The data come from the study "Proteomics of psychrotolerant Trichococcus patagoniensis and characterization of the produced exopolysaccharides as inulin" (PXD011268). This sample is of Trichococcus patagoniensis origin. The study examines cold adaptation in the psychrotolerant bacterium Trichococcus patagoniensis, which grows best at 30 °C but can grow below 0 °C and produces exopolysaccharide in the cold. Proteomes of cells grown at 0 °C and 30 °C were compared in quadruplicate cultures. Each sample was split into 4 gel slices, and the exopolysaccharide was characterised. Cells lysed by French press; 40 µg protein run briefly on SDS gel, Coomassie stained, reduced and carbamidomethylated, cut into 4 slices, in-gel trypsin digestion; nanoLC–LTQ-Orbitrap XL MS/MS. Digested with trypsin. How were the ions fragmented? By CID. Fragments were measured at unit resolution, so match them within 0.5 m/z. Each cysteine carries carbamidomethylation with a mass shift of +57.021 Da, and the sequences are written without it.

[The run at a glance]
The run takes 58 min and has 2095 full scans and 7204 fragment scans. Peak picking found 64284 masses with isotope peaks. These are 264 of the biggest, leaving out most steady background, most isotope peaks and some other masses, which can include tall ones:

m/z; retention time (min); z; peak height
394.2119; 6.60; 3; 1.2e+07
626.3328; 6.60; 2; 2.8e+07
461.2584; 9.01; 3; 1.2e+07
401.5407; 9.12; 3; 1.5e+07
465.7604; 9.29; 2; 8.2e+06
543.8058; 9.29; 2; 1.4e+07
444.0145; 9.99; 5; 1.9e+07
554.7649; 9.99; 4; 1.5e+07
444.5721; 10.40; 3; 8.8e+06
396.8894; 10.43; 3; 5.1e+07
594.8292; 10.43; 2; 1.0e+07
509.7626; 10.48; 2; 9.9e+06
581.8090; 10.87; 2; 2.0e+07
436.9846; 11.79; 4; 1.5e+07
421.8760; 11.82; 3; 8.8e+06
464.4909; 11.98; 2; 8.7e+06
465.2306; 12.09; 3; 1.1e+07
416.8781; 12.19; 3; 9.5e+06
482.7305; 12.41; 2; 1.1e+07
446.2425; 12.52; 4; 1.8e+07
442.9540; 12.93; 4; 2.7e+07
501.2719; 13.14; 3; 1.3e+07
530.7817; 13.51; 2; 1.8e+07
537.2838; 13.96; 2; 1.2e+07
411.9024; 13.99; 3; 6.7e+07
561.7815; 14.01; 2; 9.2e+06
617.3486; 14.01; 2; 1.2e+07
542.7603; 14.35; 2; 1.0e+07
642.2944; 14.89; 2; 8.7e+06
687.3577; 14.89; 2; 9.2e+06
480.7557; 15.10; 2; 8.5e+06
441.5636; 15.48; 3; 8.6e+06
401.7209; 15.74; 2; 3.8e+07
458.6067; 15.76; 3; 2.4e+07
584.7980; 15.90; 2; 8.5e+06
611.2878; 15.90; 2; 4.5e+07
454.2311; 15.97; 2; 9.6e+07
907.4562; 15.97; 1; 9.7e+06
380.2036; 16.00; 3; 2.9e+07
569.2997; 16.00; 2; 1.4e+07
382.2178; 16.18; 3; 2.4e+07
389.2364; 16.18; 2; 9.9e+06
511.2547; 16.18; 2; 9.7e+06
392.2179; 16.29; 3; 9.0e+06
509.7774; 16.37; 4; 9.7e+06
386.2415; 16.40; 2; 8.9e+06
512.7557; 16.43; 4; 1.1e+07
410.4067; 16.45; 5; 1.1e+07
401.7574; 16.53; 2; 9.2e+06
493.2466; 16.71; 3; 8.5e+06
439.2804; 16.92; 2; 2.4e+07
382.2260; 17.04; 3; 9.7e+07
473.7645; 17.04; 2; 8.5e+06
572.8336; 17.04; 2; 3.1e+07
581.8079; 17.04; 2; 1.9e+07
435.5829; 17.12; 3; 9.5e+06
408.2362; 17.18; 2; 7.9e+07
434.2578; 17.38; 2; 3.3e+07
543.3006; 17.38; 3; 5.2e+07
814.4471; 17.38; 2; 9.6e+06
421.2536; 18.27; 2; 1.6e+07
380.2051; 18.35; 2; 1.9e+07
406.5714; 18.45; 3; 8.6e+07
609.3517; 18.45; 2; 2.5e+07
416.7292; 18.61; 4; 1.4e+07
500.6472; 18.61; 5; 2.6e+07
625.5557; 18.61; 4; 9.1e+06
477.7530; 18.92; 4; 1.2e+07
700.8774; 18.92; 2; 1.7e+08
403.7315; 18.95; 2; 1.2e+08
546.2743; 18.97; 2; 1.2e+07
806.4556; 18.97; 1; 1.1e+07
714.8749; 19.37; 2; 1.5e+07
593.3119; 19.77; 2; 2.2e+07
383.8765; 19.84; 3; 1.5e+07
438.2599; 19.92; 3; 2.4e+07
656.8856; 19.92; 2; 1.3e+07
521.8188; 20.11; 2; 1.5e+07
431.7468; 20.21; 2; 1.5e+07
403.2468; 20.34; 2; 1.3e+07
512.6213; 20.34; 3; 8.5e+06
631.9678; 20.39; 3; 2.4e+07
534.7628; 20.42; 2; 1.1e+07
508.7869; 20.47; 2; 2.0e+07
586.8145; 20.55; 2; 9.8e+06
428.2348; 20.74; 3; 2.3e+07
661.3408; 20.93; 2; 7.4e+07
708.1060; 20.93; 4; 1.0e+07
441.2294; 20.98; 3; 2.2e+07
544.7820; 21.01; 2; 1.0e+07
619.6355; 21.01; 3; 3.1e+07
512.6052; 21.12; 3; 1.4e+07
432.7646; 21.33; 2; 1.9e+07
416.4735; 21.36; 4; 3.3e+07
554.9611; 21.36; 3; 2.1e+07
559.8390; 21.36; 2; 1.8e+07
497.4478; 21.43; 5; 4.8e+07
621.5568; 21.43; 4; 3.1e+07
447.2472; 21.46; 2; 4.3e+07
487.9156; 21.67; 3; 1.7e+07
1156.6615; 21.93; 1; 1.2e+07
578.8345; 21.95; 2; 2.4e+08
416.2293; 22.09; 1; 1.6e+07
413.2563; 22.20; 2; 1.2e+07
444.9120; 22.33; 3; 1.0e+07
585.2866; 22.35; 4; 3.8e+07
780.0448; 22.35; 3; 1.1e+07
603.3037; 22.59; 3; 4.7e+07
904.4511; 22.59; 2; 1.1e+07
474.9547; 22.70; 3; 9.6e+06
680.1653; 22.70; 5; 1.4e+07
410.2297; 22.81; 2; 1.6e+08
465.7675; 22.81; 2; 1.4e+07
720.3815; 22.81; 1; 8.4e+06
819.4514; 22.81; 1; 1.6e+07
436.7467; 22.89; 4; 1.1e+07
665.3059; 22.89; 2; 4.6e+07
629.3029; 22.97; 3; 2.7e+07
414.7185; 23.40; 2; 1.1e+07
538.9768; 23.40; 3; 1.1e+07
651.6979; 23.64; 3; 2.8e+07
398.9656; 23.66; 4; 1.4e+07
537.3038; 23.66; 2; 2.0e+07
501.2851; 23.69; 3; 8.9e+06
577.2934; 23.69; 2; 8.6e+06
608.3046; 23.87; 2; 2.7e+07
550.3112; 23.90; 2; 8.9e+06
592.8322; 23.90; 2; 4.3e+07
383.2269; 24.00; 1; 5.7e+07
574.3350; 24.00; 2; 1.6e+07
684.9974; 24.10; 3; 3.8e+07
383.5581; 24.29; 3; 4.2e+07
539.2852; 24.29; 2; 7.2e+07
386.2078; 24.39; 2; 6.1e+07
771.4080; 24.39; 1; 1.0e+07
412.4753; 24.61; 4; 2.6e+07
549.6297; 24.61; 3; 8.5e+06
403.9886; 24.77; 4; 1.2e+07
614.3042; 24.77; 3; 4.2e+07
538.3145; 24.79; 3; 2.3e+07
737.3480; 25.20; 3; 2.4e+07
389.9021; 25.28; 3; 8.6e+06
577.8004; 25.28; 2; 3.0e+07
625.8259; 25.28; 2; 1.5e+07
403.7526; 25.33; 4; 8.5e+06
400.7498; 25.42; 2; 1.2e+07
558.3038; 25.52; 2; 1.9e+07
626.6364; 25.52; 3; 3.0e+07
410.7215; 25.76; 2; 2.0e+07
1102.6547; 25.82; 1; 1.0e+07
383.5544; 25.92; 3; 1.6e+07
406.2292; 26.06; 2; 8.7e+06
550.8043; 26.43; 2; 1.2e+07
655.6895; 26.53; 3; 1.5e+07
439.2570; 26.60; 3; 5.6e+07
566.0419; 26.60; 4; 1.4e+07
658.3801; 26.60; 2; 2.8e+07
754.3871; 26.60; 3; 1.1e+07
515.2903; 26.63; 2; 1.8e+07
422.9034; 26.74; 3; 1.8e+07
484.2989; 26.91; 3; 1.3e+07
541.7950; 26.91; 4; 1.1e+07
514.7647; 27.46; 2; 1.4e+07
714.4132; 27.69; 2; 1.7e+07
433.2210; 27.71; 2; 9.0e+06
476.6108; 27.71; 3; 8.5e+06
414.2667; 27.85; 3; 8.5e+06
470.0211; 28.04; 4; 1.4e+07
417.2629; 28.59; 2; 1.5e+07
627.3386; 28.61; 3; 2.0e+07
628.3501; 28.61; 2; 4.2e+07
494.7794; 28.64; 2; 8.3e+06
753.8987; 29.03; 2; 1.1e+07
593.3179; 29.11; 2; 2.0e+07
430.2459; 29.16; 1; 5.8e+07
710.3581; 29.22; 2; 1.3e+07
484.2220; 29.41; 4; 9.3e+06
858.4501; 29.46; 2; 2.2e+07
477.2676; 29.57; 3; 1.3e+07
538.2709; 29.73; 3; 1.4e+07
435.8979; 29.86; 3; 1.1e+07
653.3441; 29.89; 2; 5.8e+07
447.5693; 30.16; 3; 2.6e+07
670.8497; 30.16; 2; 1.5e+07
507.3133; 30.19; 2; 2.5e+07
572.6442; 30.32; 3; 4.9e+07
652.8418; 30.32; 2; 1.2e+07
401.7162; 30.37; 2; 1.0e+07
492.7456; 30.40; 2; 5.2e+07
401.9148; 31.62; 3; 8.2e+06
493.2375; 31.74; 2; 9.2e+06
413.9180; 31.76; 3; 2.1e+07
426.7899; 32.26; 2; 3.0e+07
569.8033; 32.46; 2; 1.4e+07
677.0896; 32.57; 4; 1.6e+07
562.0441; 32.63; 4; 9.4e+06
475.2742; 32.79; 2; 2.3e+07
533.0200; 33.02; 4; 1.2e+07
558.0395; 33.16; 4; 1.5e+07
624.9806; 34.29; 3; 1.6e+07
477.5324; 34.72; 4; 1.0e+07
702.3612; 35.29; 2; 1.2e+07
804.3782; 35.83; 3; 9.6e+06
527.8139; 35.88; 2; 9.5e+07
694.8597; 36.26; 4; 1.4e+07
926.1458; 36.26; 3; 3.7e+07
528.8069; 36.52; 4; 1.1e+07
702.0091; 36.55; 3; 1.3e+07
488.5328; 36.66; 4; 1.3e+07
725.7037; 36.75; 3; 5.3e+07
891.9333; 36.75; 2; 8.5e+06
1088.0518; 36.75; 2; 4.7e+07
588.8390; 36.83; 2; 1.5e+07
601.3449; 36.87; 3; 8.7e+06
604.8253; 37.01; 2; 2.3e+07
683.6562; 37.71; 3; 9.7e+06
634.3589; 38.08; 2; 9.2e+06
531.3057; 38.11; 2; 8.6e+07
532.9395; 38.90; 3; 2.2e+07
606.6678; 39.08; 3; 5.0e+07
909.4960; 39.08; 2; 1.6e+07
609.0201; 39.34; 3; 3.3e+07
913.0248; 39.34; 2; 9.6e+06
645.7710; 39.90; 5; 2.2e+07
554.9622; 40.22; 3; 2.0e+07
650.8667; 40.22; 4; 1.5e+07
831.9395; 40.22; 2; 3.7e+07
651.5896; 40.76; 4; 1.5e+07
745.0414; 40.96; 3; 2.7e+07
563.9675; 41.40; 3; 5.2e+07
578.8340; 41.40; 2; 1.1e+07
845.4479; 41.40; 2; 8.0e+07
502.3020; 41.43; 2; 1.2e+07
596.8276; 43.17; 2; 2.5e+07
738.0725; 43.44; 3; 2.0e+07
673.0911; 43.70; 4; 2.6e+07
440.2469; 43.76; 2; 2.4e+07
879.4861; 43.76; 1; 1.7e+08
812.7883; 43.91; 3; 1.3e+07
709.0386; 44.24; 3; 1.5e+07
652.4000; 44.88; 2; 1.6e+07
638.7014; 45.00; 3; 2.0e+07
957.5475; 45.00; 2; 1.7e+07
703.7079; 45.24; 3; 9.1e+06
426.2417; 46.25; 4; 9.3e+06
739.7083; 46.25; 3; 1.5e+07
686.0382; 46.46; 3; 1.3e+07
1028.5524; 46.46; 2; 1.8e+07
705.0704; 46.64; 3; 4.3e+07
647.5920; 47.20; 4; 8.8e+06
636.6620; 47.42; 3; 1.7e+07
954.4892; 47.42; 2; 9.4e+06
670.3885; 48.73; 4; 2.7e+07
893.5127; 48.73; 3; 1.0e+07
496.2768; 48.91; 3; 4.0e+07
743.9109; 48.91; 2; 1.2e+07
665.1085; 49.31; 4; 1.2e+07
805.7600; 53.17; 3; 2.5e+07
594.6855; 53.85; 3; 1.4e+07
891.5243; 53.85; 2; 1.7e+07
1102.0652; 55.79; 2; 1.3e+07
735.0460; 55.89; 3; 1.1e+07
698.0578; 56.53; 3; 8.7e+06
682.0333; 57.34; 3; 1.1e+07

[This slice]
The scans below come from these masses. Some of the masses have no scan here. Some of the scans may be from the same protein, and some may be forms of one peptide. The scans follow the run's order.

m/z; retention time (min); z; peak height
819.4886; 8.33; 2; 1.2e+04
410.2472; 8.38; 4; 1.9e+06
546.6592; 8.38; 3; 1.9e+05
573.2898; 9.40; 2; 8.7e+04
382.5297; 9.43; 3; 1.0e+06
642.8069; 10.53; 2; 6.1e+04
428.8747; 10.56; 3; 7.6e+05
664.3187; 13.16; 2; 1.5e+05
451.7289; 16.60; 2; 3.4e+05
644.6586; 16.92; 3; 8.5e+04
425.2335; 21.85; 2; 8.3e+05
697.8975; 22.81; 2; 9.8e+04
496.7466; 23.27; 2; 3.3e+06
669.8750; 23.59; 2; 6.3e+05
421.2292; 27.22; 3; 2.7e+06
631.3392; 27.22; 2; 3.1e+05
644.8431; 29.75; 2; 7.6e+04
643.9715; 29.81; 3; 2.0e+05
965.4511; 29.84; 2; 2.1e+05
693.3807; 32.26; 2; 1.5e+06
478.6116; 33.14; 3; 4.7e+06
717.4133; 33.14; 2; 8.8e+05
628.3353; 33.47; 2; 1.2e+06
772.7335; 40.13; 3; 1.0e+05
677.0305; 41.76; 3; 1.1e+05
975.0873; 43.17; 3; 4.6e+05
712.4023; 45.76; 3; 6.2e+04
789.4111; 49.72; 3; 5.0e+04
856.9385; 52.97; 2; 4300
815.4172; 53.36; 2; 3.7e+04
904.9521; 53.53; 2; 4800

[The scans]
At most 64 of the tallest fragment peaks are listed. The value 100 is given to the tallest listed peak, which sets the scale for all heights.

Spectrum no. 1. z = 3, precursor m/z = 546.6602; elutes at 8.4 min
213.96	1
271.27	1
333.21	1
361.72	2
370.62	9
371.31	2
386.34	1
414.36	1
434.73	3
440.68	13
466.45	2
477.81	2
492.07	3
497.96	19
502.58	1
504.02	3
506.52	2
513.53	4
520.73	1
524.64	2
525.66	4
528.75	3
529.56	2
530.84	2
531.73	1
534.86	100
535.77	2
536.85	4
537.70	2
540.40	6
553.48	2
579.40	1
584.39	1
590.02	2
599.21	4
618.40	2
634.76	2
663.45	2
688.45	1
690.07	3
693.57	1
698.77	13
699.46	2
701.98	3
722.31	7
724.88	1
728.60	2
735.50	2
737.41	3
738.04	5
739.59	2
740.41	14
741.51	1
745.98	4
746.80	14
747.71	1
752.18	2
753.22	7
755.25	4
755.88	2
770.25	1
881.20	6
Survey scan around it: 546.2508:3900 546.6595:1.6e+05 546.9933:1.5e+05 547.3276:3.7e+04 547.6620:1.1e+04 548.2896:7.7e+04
Proposed peptide: QLAKETVKPEKPAAK (99%)
Source protein: RNA polymerase sigma factor SigA (sigA, A0A2T5ILM1)
Identified fragments: 370.62 (y7 2+), 434.73 (y8 2+), 440.68 (b8-H2O 2+), 534.86 (y10 2+), 663.45 (y12 2+), 698.77 (y13 2+), 740.41 (y7), 741.51 (y7 iso1), 746.80 (b14 2+ or y14-H2O 2+)

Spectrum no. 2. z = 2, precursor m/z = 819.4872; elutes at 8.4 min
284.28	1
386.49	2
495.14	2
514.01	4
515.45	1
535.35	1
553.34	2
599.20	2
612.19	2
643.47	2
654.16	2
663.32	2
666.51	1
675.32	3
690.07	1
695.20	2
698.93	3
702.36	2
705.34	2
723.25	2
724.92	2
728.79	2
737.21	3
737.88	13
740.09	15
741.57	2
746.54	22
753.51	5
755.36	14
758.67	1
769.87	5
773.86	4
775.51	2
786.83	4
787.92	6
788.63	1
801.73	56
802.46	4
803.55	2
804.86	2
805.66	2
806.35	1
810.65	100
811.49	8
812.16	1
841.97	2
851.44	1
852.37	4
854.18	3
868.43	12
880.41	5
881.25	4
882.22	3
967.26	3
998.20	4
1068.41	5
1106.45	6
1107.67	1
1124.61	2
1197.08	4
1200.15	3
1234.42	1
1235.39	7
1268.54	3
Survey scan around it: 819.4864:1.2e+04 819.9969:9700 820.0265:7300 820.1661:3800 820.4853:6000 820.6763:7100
Proposed peptide: QLAKETVKPEKPAAK (99%)
Source protein: RNA polymerase sigma factor SigA (sigA, A0A2T5ILM1)
Identified fragments: 514.01 (y5), 599.20 (y11 2+), 654.16 (b6-NH3), 698.93 (y13 2+), 737.88 (b14-NH3 2+ or b14-H2O 2+), 740.09 (y7), 746.54 (b14 2+ or y14-H2O 2+), 755.36 (y14 2+), 810.65 (precursor-H2O 2+), 868.43 (y8), 880.41 (b8-H2O), 1068.41 (y10), 1106.45 (b10-H2O), 1124.61 (b10), 1235.39 (b11-NH3)

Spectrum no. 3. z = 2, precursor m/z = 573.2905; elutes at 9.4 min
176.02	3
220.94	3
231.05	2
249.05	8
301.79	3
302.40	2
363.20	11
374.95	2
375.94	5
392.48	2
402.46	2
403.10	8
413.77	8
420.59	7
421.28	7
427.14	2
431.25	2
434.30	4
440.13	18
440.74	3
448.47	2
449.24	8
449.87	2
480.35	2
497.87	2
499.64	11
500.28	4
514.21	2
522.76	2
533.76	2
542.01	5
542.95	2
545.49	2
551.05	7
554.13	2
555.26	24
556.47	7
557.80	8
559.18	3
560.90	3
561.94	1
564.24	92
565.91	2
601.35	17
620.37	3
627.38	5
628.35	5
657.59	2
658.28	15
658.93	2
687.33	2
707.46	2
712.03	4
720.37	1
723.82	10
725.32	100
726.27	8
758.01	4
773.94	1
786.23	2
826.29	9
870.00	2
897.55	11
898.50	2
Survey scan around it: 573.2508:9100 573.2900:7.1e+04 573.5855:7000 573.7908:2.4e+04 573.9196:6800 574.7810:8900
Proposed peptide: FTATPGHGTTR (99%)
Source protein: Allantoate deiminase (C8U37_10388, A0A2T5IPF5)
Identified fragments: 249.05 (b2), 363.20 (y7 2+), 403.10 (b4-H2O), 413.77 (y8 2+), 421.28 (b4), 434.30 (y4), 440.13 (y9-H2O 2+), 449.24 (y9 2+), 499.64 (y10 2+), 500.28 (b5-H2O), 564.24 (precursor-H2O 2+), 628.35 (y6), 725.32 (y7), 726.27 (y7 iso1), 826.29 (y8), 897.55 (y9), 898.50 (y9 iso1)

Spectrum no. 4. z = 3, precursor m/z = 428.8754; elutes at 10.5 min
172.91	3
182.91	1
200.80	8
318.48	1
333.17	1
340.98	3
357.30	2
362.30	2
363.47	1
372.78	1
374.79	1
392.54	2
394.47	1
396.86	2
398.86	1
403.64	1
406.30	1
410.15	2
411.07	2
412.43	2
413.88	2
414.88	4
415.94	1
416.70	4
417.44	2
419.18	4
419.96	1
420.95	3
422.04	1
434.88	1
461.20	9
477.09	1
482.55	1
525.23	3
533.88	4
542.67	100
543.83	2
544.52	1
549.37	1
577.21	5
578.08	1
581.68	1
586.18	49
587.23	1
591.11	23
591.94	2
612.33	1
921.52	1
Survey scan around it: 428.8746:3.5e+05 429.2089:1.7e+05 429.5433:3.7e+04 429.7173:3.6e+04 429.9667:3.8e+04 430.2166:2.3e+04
Proposed peptide: LSYSKEDESAR (99%)
Source protein: Allantoate deiminase (C8U37_10388, A0A2T5IPF5)
Identified fragments: 362.30 (y9 3+), 461.20 (y8 2+), 533.88 (y9-H2O 2+), 542.67 (y9 2+), 577.21 (y5), 578.08 (y5 iso1), 586.18 (y10 2+)

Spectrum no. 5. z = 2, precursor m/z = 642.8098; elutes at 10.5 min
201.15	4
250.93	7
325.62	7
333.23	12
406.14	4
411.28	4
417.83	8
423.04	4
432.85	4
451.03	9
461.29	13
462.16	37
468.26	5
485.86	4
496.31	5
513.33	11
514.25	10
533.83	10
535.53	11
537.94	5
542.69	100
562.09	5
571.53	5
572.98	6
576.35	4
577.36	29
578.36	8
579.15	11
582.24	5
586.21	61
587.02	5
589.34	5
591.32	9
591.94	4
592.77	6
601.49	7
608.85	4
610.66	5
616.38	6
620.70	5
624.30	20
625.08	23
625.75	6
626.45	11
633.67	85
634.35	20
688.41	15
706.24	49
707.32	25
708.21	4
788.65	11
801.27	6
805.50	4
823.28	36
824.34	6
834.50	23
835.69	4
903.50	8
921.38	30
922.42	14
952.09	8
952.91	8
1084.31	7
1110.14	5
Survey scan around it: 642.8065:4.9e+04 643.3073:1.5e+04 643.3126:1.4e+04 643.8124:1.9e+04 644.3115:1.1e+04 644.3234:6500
Same neutral mass as scan 4, in a different charge state and at about the same time. Recurring here: scan 4's y5, y8 2+, y9 2+ and y10 2+.
Proposed peptide: LSYSKEDESAR (99%)
Source protein: Allantoate deiminase (C8U37_10388, A0A2T5IPF5)
Identified fragments: 201.15 (b2), 333.23 (y3), 417.83 (y7 2+), 423.04 (a4), 451.03 (b4), 461.29 (y8 2+), 462.16 (y4), 533.83 (y9-H2O 2+), 542.69 (y9 2+), 562.09 (b5-NH3), 577.36 (y5), 578.36 (y5 iso1), 579.15 (b5), 586.21 (y10 2+), 633.67 (precursor-H2O 2+), 706.24 (y6), 707.32 (y6 iso1), 823.28 (b7), 824.34 (b7 iso1), 834.50 (y7), 835.69 (y7 iso1), 903.50 (y8-H2O), 921.38 (y8), 922.42 (y8 iso1), 1084.31 (y9)

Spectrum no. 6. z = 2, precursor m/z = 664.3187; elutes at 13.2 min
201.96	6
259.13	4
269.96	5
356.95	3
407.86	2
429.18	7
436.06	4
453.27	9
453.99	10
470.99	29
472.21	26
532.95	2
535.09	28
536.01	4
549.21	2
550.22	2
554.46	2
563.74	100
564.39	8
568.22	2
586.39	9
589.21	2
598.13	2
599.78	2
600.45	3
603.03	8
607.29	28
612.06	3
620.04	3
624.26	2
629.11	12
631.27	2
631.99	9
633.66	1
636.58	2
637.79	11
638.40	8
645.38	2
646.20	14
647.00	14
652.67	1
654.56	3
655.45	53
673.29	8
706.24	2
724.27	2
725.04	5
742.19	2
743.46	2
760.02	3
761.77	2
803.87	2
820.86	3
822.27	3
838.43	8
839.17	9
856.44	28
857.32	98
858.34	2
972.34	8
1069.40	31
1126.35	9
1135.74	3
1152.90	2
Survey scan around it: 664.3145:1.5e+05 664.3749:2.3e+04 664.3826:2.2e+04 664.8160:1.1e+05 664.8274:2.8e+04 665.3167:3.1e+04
Proposed peptide: NSGPDPSSNPSLR (99%)
Source protein: Probable transcriptional regulatory protein C8U37_109109 (C8U37_109109, A0A2T5IKK8)
Identified fragments: 201.96 (b2), 259.13 (b3), 269.96 (y2-H2O), 429.18 (y8 2+), 453.27 (b5-H2O), 453.99 (b5-NH3), 470.99 (b5), 535.09 (y10 2+), 563.74 (y11 2+), 586.39 (y5), 607.29 (y12 2+), 655.45 (precursor-H2O 2+), 673.29 (y6), 724.27 (b8-H2O), 725.04 (b8-NH3), 838.43 (b9-H2O), 839.17 (b9-NH3), 856.44 (b9), 857.32 (y8), 858.34 (y8 iso1), 972.34 (y9), 1069.40 (y10), 1126.35 (y11)

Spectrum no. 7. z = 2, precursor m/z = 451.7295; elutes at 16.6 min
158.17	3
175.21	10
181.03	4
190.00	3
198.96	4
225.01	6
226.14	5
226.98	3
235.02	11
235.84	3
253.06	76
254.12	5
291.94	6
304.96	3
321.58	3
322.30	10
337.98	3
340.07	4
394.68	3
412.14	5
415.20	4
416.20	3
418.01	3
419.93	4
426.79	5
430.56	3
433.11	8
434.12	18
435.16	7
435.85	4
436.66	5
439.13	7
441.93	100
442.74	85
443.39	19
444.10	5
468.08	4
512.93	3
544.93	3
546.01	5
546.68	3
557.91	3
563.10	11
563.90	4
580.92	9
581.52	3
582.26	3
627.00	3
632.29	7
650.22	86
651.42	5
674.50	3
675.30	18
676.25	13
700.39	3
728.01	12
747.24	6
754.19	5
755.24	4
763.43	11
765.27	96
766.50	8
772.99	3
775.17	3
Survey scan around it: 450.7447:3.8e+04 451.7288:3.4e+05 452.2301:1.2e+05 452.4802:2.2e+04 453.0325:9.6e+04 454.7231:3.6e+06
Proposed peptide: HDSQLFR (99%)
Source protein: Restriction endonuclease type I HsdR N-terminal domain-containing protein (C8U37_10572, A0A2T5IMY4)
Identified fragments: 175.21 (y1), 225.01 (a2), 235.02 (b2-H2O), 253.06 (b2), 322.30 (y2), 340.07 (b3), 468.08 (b4), 563.10 (y4 or b5-H2O), 580.92 (b5), 632.29 (y5-H2O), 650.22 (y5), 651.42 (y5 iso1), 728.01 (b6), 747.24 (y6-H2O), 765.27 (y6)

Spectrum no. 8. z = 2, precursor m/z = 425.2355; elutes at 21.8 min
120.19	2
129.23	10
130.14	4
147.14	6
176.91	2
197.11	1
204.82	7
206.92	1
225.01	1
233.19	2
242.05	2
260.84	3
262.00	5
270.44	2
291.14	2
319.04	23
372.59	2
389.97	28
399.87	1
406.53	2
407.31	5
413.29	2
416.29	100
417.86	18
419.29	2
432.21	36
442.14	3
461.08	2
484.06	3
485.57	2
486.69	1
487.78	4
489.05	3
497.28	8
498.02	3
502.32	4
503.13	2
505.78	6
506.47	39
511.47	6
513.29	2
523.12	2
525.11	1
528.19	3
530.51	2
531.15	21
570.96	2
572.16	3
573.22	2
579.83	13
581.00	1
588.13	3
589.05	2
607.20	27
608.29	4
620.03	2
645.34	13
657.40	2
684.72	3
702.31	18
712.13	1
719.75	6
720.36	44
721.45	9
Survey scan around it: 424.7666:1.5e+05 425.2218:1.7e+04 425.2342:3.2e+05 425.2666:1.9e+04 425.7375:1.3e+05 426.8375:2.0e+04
Proposed peptide: FGGGVLGSR (85%); FGNVLGSR (15%)
Source protein: Allantoate deiminase (C8U37_10388, A0A2T5IPF5)
Identified fragments for the first candidate: 176.91 (a2), 204.82 (b2), 319.04 (y3 or b4), 416.29 (precursor-H2O 2+), 432.21 (y4), 531.15 (b6 or y5), 645.34 (y7), 702.31 (y8)

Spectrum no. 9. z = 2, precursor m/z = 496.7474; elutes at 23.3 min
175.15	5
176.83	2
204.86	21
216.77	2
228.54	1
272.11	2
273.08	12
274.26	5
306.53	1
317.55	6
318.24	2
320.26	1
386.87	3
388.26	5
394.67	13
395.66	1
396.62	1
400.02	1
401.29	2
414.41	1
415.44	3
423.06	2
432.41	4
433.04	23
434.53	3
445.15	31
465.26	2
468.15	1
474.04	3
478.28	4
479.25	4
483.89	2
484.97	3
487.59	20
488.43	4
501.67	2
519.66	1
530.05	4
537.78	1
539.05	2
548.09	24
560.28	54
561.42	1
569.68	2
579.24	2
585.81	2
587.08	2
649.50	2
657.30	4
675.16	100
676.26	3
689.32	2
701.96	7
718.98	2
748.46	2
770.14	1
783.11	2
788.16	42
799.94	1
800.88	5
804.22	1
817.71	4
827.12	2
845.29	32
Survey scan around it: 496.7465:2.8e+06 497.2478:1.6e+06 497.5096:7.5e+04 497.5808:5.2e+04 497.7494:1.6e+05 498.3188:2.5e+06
Proposed peptide: FGLDDGNVR (99%)
Source protein: RNA polymerase sigma factor SigA (sigA, A0A2T5ILM1)
Identified fragments: 175.15 (y1), 204.86 (b2), 388.26 (y3), 394.67 (y7 2+), 423.06 (y8 2+), 433.04 (b4), 445.15 (y4), 487.59 (precursor-H2O 2+), 530.05 (b5-H2O), 548.09 (b5), 560.28 (y5), 561.42 (y5 iso1), 657.30 (y6-H2O), 675.16 (y6), 676.26 (y6 iso1), 788.16 (y7), 845.29 (y8)

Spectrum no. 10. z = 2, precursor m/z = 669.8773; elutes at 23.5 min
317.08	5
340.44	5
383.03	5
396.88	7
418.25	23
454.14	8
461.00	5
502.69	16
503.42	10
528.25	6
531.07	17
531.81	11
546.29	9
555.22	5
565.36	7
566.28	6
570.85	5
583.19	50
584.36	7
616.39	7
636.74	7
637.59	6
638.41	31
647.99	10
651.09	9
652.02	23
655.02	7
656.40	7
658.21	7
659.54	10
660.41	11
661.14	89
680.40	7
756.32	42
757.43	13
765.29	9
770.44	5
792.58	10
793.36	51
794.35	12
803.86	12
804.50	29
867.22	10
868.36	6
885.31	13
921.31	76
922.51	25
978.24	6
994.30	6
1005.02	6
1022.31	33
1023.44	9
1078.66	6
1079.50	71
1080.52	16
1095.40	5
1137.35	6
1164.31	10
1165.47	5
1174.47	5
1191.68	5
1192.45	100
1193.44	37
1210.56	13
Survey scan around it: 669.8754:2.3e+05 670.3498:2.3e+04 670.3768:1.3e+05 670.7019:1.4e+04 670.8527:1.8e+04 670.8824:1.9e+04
Proposed peptide: [Gln->pyro-Glu]-QSVREPLQTGLK (99%)
Source protein: ATP synthase subunit alpha (atpA, A0A2T5IN56)
Identified fragments: 317.08 (y3), 418.25 (y4), 454.14 (b4), 528.25 (y5-H2O), 546.29 (y5), 555.22 (a5), 570.85 (y10 2+), 583.19 (b5), 584.36 (b5 iso1), 661.14 (precursor-H2O 2+), 680.40 (b6), 756.32 (y7), 757.43 (y7 iso1), 765.29 (a7), 793.36 (b7), 794.35 (b7 iso1), 885.31 (y8), 921.31 (b8), 922.51 (b8 iso1), 1022.31 (b9), 1023.44 (b9 iso1), 1079.50 (b10), 1080.52 (b10 iso1), 1174.47 (b11-H2O), 1192.45 (b11), 1193.44 (b11 iso1), 1210.56 (y11-NH3)

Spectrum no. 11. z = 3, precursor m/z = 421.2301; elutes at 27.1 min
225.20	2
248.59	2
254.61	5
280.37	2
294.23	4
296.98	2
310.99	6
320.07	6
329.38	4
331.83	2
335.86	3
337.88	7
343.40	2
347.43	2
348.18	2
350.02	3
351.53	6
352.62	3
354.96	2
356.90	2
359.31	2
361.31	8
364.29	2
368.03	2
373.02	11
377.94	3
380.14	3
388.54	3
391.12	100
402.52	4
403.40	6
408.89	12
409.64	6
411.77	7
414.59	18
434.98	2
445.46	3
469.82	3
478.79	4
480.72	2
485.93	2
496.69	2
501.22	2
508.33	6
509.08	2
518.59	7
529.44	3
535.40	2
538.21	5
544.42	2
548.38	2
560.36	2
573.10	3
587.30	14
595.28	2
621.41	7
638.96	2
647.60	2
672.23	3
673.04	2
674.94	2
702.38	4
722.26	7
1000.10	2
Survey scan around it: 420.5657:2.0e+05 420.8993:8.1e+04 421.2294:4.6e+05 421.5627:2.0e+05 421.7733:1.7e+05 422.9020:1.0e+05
Proposed peptide: LRFGLDDGNVR (98%)
Source protein: RNA polymerase sigma factor SigA (sigA, A0A2T5ILM1)
Identified fragments: 294.23 (b5 2+), 408.89 (b7 2+), 414.59 (y8-H2O 2+ or y8-NH3 2+), 544.42 (b10 2+), 560.36 (y5), 587.30 (b5), 702.38 (b6)

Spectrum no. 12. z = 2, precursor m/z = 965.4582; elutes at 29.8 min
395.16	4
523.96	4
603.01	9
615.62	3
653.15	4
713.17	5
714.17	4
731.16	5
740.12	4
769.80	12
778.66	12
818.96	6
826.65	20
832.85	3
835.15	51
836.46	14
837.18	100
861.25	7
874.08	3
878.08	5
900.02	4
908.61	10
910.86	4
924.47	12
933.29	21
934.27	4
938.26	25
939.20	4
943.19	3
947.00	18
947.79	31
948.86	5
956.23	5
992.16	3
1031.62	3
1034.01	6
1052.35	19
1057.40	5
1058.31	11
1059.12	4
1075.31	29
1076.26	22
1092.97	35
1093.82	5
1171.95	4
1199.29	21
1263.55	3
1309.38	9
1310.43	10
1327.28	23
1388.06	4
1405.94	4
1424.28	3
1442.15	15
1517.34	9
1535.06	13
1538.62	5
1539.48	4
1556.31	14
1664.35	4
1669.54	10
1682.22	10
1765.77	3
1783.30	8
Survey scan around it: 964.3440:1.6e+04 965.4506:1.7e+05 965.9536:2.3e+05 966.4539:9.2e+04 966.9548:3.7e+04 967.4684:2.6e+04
Proposed peptide: IFLNDQM[Oxidation]NTPSEEFTK (99%)
Source protein: Restriction endonuclease type I HsdR N-terminal domain-containing protein (C8U37_10572, A0A2T5IMY4)
Identified fragments: 395.16 (y3), 523.96 (y4), 603.01 (b5), 653.15 (y5), 713.17 (b6-H2O), 731.16 (b6), 740.12 (y6), 769.80 (y13-H2O 2+), 778.66 (y13 2+), 835.15 (y14 2+), 837.18 (y7), 861.25 (b7-NH3), 878.08 (b7), 908.61 (y15 2+), 938.26 (y8), 939.20 (y8 iso1), 956.23 (precursor-H2O 2+), 992.16 (b8), 1052.35 (y9), 1075.31 (b9-H2O), 1199.29 (y10), 1309.38 (y11-H2O), 1310.43 (y11-NH3), 1327.28 (y11), 1424.28 (y12-H2O), 1442.15 (y12), 1517.34 (b13-H2O), 1538.62 (y13-H2O), 1556.31 (y13), 1669.54 (y14)

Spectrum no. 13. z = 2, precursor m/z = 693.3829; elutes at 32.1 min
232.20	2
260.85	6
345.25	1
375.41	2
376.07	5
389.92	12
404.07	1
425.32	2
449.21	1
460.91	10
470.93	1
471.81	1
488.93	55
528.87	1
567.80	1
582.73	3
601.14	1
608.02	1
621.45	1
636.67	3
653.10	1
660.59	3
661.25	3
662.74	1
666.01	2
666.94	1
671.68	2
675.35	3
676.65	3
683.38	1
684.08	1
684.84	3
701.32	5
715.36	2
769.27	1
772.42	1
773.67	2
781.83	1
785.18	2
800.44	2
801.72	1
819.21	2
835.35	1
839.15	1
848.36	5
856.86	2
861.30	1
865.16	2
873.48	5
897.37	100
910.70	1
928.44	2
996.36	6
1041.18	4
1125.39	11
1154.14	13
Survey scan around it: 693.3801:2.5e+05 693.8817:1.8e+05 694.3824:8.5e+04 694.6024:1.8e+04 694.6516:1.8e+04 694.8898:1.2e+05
Proposed peptide: IM[Oxidation]EVPVGDALIGR (99%)
Source protein: ATP synthase subunit alpha (atpA, A0A2T5IN56)
Identified fragments: 260.85 (b2), 389.92 (b3), 460.91 (a4), 488.93 (b4), 636.67 (y12 2+), 701.32 (y7), 897.37 (y9), 996.36 (y10), 1041.18 (b10), 1125.39 (y11), 1154.14 (b11)

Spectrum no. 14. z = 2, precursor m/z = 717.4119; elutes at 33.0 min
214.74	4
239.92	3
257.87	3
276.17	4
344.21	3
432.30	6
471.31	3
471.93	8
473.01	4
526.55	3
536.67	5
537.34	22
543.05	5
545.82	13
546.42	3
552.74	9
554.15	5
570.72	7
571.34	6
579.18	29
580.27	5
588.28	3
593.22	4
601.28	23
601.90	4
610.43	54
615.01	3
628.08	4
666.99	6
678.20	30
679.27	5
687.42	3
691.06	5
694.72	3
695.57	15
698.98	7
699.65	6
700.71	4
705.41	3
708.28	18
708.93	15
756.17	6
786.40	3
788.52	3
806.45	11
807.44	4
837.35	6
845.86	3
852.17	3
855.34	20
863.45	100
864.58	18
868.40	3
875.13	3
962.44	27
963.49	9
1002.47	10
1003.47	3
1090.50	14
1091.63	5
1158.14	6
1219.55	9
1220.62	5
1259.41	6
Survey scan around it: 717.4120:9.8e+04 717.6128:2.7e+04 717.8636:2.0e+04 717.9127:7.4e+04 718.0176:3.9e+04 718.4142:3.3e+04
Proposed peptide: TLEQVGKVFGVTR (99%)
Source protein: RNA polymerase sigma factor SigA (sigA, A0A2T5ILM1)
Identified fragments: 276.17 (y2), 545.82 (y10 2+), 554.15 (b5-NH3), 579.18 (y5), 580.27 (y5 iso1), 601.28 (y11-H2O 2+), 610.43 (y11 2+), 628.08 (b6), 678.20 (y6), 679.27 (y6 iso1), 708.28 (precursor-H2O 2+), 756.17 (b7), 806.45 (y7), 807.44 (y7 iso1), 837.35 (b8-H2O), 855.34 (b8), 863.45 (y8), 864.58 (y8 iso1), 962.44 (y9), 963.49 (y9 iso1), 1002.47 (b9), 1003.47 (b9 iso1), 1090.50 (y10), 1091.63 (y10 iso1), 1219.55 (y11), 1220.62 (y11 iso1)

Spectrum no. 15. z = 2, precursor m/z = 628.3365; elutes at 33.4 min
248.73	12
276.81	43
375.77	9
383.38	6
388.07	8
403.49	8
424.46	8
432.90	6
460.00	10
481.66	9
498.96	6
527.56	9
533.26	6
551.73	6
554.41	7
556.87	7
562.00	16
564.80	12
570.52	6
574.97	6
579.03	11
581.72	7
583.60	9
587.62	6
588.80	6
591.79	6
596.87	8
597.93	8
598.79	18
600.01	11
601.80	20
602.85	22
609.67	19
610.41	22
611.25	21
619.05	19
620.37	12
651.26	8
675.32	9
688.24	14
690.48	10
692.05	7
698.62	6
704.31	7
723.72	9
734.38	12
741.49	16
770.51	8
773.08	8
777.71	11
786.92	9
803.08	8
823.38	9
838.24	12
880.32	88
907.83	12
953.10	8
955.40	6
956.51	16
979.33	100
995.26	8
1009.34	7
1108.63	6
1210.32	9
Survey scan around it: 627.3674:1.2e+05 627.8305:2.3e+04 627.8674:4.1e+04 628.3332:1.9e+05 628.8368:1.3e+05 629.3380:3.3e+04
Proposed peptide: YLVGEIYDGVK (99%)
Source protein: Restriction endonuclease type I HsdR N-terminal domain-containing protein (C8U37_10572, A0A2T5IMY4)
Identified fragments: 276.81 (b2), 562.00 (b5), 619.05 (precursor-H2O 2+), 675.32 (b6), 823.38 (y7), 838.24 (b7), 880.32 (y8), 979.33 (y9)

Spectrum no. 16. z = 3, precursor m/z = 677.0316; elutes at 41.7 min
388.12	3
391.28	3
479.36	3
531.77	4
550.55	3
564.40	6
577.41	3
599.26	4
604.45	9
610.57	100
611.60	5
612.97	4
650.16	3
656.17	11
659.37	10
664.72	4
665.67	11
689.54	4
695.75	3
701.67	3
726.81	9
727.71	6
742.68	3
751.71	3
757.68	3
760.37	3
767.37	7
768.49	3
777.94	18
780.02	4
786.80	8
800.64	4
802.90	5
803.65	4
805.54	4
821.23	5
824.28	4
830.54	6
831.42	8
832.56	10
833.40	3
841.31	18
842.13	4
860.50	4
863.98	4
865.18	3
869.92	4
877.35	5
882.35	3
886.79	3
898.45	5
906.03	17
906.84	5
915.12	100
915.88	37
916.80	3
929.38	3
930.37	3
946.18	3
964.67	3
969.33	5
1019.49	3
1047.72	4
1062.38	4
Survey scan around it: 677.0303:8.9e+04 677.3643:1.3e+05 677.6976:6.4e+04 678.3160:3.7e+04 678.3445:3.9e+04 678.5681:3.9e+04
Proposed peptide: TVM[Oxidation]QTGDTLHVLTDLGLAK (90%)
Source protein: H+/Cl-antiporter ClcA (C8U37_10621, A0A2T5IM41)
Identified fragments: 577.41 (b5), 604.45 (y17-H2O 3+), 610.57 (y17 3+), 726.81 (y14 2+), 830.54 (y8), 906.03 (y17-H2O 2+), 915.12 (y17 2+)

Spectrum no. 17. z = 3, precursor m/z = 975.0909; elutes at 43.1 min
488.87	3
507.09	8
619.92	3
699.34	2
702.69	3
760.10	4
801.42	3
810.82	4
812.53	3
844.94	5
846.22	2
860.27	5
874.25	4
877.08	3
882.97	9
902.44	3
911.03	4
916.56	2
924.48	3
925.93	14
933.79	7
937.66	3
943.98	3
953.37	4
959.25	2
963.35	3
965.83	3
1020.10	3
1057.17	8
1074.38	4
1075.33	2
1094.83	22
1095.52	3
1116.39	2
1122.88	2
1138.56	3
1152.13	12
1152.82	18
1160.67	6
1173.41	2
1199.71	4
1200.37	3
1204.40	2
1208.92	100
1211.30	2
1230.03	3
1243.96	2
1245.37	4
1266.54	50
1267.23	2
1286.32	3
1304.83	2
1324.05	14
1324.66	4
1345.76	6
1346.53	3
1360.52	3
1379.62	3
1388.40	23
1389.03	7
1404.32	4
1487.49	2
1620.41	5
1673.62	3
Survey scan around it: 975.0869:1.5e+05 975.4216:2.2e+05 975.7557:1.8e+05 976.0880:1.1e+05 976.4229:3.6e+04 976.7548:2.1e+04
Proposed peptide: TMLEKLEDDDDVSEVFHNADLDDEE (99%)
Source protein: Probable transcriptional regulatory protein C8U37_109109 (C8U37_109109, A0A2T5IKK8)
Identified fragments: 488.87 (y4-H2O), 507.09 (y4), 619.92 (y5), 702.69 (b12 2+), 760.10 (y13 2+), 882.97 (b23 3+), 925.93 (b24 3+), 933.79 (b16 2+), 1094.83 (b19 2+), 1152.82 (b20 2+), 1160.67 (y20 2+), 1204.40 (y10), 1208.92 (b21 2+), 1266.54 (b22 2+), 1286.32 (y11-NH3), 1324.05 (b23 2+), 1345.76 (y23 2+), 1388.40 (b24 2+), 1404.32 (b12), 1620.41 (b14)

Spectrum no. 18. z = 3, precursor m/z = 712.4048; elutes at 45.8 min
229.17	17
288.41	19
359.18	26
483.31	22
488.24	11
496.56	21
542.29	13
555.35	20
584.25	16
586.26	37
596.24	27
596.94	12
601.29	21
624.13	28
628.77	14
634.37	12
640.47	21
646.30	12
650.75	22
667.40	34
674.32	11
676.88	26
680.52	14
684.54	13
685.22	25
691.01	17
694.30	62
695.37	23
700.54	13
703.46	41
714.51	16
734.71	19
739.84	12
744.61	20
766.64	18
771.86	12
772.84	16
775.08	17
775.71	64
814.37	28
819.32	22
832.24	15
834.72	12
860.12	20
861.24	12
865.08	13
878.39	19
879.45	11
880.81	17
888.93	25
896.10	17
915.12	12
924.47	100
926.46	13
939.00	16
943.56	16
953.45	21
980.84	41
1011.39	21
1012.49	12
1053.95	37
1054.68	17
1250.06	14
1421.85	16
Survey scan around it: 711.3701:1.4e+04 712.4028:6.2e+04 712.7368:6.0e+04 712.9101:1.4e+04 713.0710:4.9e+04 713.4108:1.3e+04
Proposed peptide: EIGRVPLLNAEEEVNLALR (99%)
Source protein: RNA polymerase sigma factor SigA (sigA, A0A2T5ILM1)
Identified fragments: 359.18 (y3), 555.35 (b5), 586.26 (y5), 596.94 (b11 2+), 634.37 (b6-H2O), 667.40 (y6-H2O), 685.22 (y6), 775.71 (b14 2+), 814.37 (y7), 878.39 (b8), 879.45 (b8 iso1), 888.93 (b16 2+), 924.47 (b17 2+), 926.46 (y8-NH3), 943.56 (y8), 980.84 (b18 2+)

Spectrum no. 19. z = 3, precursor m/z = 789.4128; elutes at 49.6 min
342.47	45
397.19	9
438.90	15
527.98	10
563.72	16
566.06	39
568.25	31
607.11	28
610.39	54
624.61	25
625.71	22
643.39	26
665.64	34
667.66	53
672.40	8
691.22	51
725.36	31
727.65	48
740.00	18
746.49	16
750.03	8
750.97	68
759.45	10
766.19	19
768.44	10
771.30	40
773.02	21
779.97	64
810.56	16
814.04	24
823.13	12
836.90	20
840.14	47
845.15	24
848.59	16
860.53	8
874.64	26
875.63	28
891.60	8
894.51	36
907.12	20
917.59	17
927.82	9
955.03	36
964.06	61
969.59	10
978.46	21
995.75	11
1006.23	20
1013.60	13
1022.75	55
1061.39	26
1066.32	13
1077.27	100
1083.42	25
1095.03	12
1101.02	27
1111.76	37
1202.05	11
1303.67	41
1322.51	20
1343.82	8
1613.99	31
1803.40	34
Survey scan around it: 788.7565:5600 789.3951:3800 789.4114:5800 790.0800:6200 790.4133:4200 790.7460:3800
Proposed peptide: no peptide assigned

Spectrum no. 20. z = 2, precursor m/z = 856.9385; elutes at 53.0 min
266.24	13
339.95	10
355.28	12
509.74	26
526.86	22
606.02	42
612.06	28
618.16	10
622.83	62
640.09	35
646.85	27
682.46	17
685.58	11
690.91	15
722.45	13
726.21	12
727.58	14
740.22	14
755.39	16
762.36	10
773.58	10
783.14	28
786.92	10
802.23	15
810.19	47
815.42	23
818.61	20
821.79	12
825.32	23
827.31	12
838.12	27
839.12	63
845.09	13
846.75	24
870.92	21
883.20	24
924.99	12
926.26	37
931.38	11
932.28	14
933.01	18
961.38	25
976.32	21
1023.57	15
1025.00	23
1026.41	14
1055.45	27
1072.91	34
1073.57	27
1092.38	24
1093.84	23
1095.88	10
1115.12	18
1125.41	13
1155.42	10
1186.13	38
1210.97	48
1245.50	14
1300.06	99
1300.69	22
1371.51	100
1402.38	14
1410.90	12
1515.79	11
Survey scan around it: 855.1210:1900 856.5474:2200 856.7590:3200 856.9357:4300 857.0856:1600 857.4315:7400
Proposed peptide: AGNVANLFTEVESSFK (99%)
Source protein: N-acetyl-gamma-glutamyl-phosphate reductase (argC, A0A2T5IIP9)
Identified fragments: 526.86 (b6), 612.06 (a7), 640.09 (b7), 825.32 (y7), 926.26 (y8), 1073.57 (y9), 1186.13 (y10), 1245.50 (b12), 1300.69 (y11), 1371.51 (y12)

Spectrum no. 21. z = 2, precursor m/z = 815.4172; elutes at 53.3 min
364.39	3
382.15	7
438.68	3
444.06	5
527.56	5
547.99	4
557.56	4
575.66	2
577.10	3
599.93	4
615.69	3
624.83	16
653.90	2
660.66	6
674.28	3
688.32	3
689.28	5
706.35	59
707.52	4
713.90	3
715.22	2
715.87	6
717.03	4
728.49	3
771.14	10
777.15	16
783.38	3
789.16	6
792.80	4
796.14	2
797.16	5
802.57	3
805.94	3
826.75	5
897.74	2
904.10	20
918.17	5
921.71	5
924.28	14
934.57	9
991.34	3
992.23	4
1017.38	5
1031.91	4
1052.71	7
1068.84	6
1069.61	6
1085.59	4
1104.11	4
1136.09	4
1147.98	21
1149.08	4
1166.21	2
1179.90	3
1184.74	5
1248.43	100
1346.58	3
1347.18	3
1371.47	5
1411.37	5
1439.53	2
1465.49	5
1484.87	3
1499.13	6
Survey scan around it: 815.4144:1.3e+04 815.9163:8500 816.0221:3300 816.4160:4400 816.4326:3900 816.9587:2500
Proposed peptide: MSYPNLFSIISETK (99%)
Source protein: ATP synthase subunit alpha (atpA, A0A2T5IN56)
Identified fragments: 577.10 (y5), 624.83 (y11 2+), 689.28 (b6-NH3), 706.35 (y12 2+ or b6), 777.15 (y7), 924.28 (y8), 1248.43 (y11), 1465.49 (b13-H2O)

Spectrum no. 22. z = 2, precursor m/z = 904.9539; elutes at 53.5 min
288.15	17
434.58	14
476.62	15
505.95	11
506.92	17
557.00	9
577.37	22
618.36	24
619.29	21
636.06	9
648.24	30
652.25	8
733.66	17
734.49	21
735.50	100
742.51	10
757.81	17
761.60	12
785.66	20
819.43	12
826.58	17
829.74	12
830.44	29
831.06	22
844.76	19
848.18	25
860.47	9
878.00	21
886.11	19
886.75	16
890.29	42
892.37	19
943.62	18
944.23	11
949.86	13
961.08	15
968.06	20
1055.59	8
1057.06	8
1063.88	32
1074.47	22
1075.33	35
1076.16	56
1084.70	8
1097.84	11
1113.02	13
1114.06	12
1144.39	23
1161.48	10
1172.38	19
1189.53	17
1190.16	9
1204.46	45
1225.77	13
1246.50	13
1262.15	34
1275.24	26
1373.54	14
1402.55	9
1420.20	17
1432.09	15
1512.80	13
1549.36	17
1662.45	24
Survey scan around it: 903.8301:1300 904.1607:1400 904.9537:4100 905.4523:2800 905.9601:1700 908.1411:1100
Proposed peptide: DNFDIENIISTASELK (99%)
Source protein: Restriction endonuclease type I HsdR N-terminal domain-containing protein (C8U37_10572, A0A2T5IMY4)
Identified fragments: 648.24 (y6), 735.50 (y7), 831.06 (b7-NH3), 848.18 (b7 or y8), 944.23 (b8-NH3 or y9-NH3), 1074.47 (b9), 1075.33 (y10), 1144.39 (b10-NH3), 1161.48 (b10), 1204.46 (y11), 1262.15 (b11), 1402.55 (b13-H2O), 1549.36 (b14), 1662.45 (b15)

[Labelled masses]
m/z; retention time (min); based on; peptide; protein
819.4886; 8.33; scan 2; QLAKETVKPEKPAAK; sigA
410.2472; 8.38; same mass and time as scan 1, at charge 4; QLAKETVKPEKPAAK; sigA
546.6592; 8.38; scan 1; QLAKETVKPEKPAAK; sigA
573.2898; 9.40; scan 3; FTATPGHGTTR; Allantoate deiminase (A0A2T5IPF5)
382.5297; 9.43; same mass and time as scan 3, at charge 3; FTATPGHGTTR; Allantoate deiminase (A0A2T5IPF5)
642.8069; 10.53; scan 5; LSYSKEDESAR; Allantoate deiminase (A0A2T5IPF5)
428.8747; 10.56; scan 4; LSYSKEDESAR; Allantoate deiminase (A0A2T5IPF5)
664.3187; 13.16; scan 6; NSGPDPSSNPSLR; Probable transcriptional regulatory protein C8U37_109109 (A0A2T5IKK8)
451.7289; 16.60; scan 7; HDSQLFR; Restriction endonuclease type I HsdR N-terminal domain-containing protein (A0A2T5IMY4)
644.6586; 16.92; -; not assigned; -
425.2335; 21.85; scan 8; FGGGVLGSR; Allantoate deiminase (A0A2T5IPF5)
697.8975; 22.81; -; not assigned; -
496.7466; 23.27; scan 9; FGLDDGNVR; sigA
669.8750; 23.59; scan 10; [Gln->pyro-Glu]-QSVREPLQTGLK; atpA
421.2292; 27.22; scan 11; LRFGLDDGNVR; sigA
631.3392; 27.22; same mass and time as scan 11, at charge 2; LRFGLDDGNVR; sigA
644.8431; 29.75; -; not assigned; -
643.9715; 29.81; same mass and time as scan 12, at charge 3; IFLNDQM[Oxidation]NTPSEEFTK; Restriction endonuclease type I HsdR N-terminal domain-containing protein (A0A2T5IMY4)
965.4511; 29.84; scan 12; IFLNDQM[Oxidation]NTPSEEFTK; Restriction endonuclease type I HsdR N-terminal domain-containing protein (A0A2T5IMY4)
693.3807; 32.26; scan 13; IM[Oxidation]EVPVGDALIGR; atpA
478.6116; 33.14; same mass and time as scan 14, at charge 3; TLEQVGKVFGVTR; sigA
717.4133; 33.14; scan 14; TLEQVGKVFGVTR; sigA
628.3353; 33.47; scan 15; YLVGEIYDGVK; Restriction endonuclease type I HsdR N-terminal domain-containing protein (A0A2T5IMY4)
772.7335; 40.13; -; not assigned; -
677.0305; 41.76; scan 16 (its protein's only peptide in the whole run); TVM[Oxidation]QTGDTLHVLTDLGLAK; H+/Cl-antiporter ClcA (A0A2T5IM41) (rests on one peptide)
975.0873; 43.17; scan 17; TMLEKLEDDDDVSEVFHNADLDDEE; Probable transcriptional regulatory protein C8U37_109109 (A0A2T5IKK8)
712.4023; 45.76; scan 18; EIGRVPLLNAEEEVNLALR; sigA
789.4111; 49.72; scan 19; not assigned; -
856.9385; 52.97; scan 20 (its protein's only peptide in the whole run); AGNVANLFTEVESSFK; argC (rests on one peptide)
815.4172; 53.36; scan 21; MSYPNLFSIISETK; atpA
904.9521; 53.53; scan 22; DNFDIENIISTASELK; Restriction endonuclease type I HsdR N-terminal domain-containing protein (A0A2T5IMY4)

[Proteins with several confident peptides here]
- Scans 1, 2, 9, 11, 14 and 18: 5 peptides of RNA polymerase sigma factor SigA (sigA, A0A2T5ILM1). These scans cover residues 74-88, 114-132 and 326-349 of its 377 residues.
- Scans 3, 4, 5 and 8: 3 peptides of Allantoate deiminase (C8U37_10388, A0A2T5IPF5). These scans cover residues 19-40 and 131-139 of its 418 residues.
- Scans 6 and 17: 2 peptides of Probable transcriptional regulatory protein C8U37_109109 (C8U37_109109, A0A2T5IKK8). These scans cover residues 38-50 and 221-245 of its 245 residues.
- Scans 7, 12, 15 and 22: 4 peptides of Restriction endonuclease type I HsdR N-terminal domain-containing protein (C8U37_10572, A0A2T5IMY4). These scans cover residues 94-100, 157-172 and 179-205 of its 350 residues.
- Scans 10, 13 and 21: 3 peptides of ATP synthase subunit alpha (atpA, A0A2T5IN56). These scans cover residues 94-106, 140-151 and 466-479 of its 503 residues.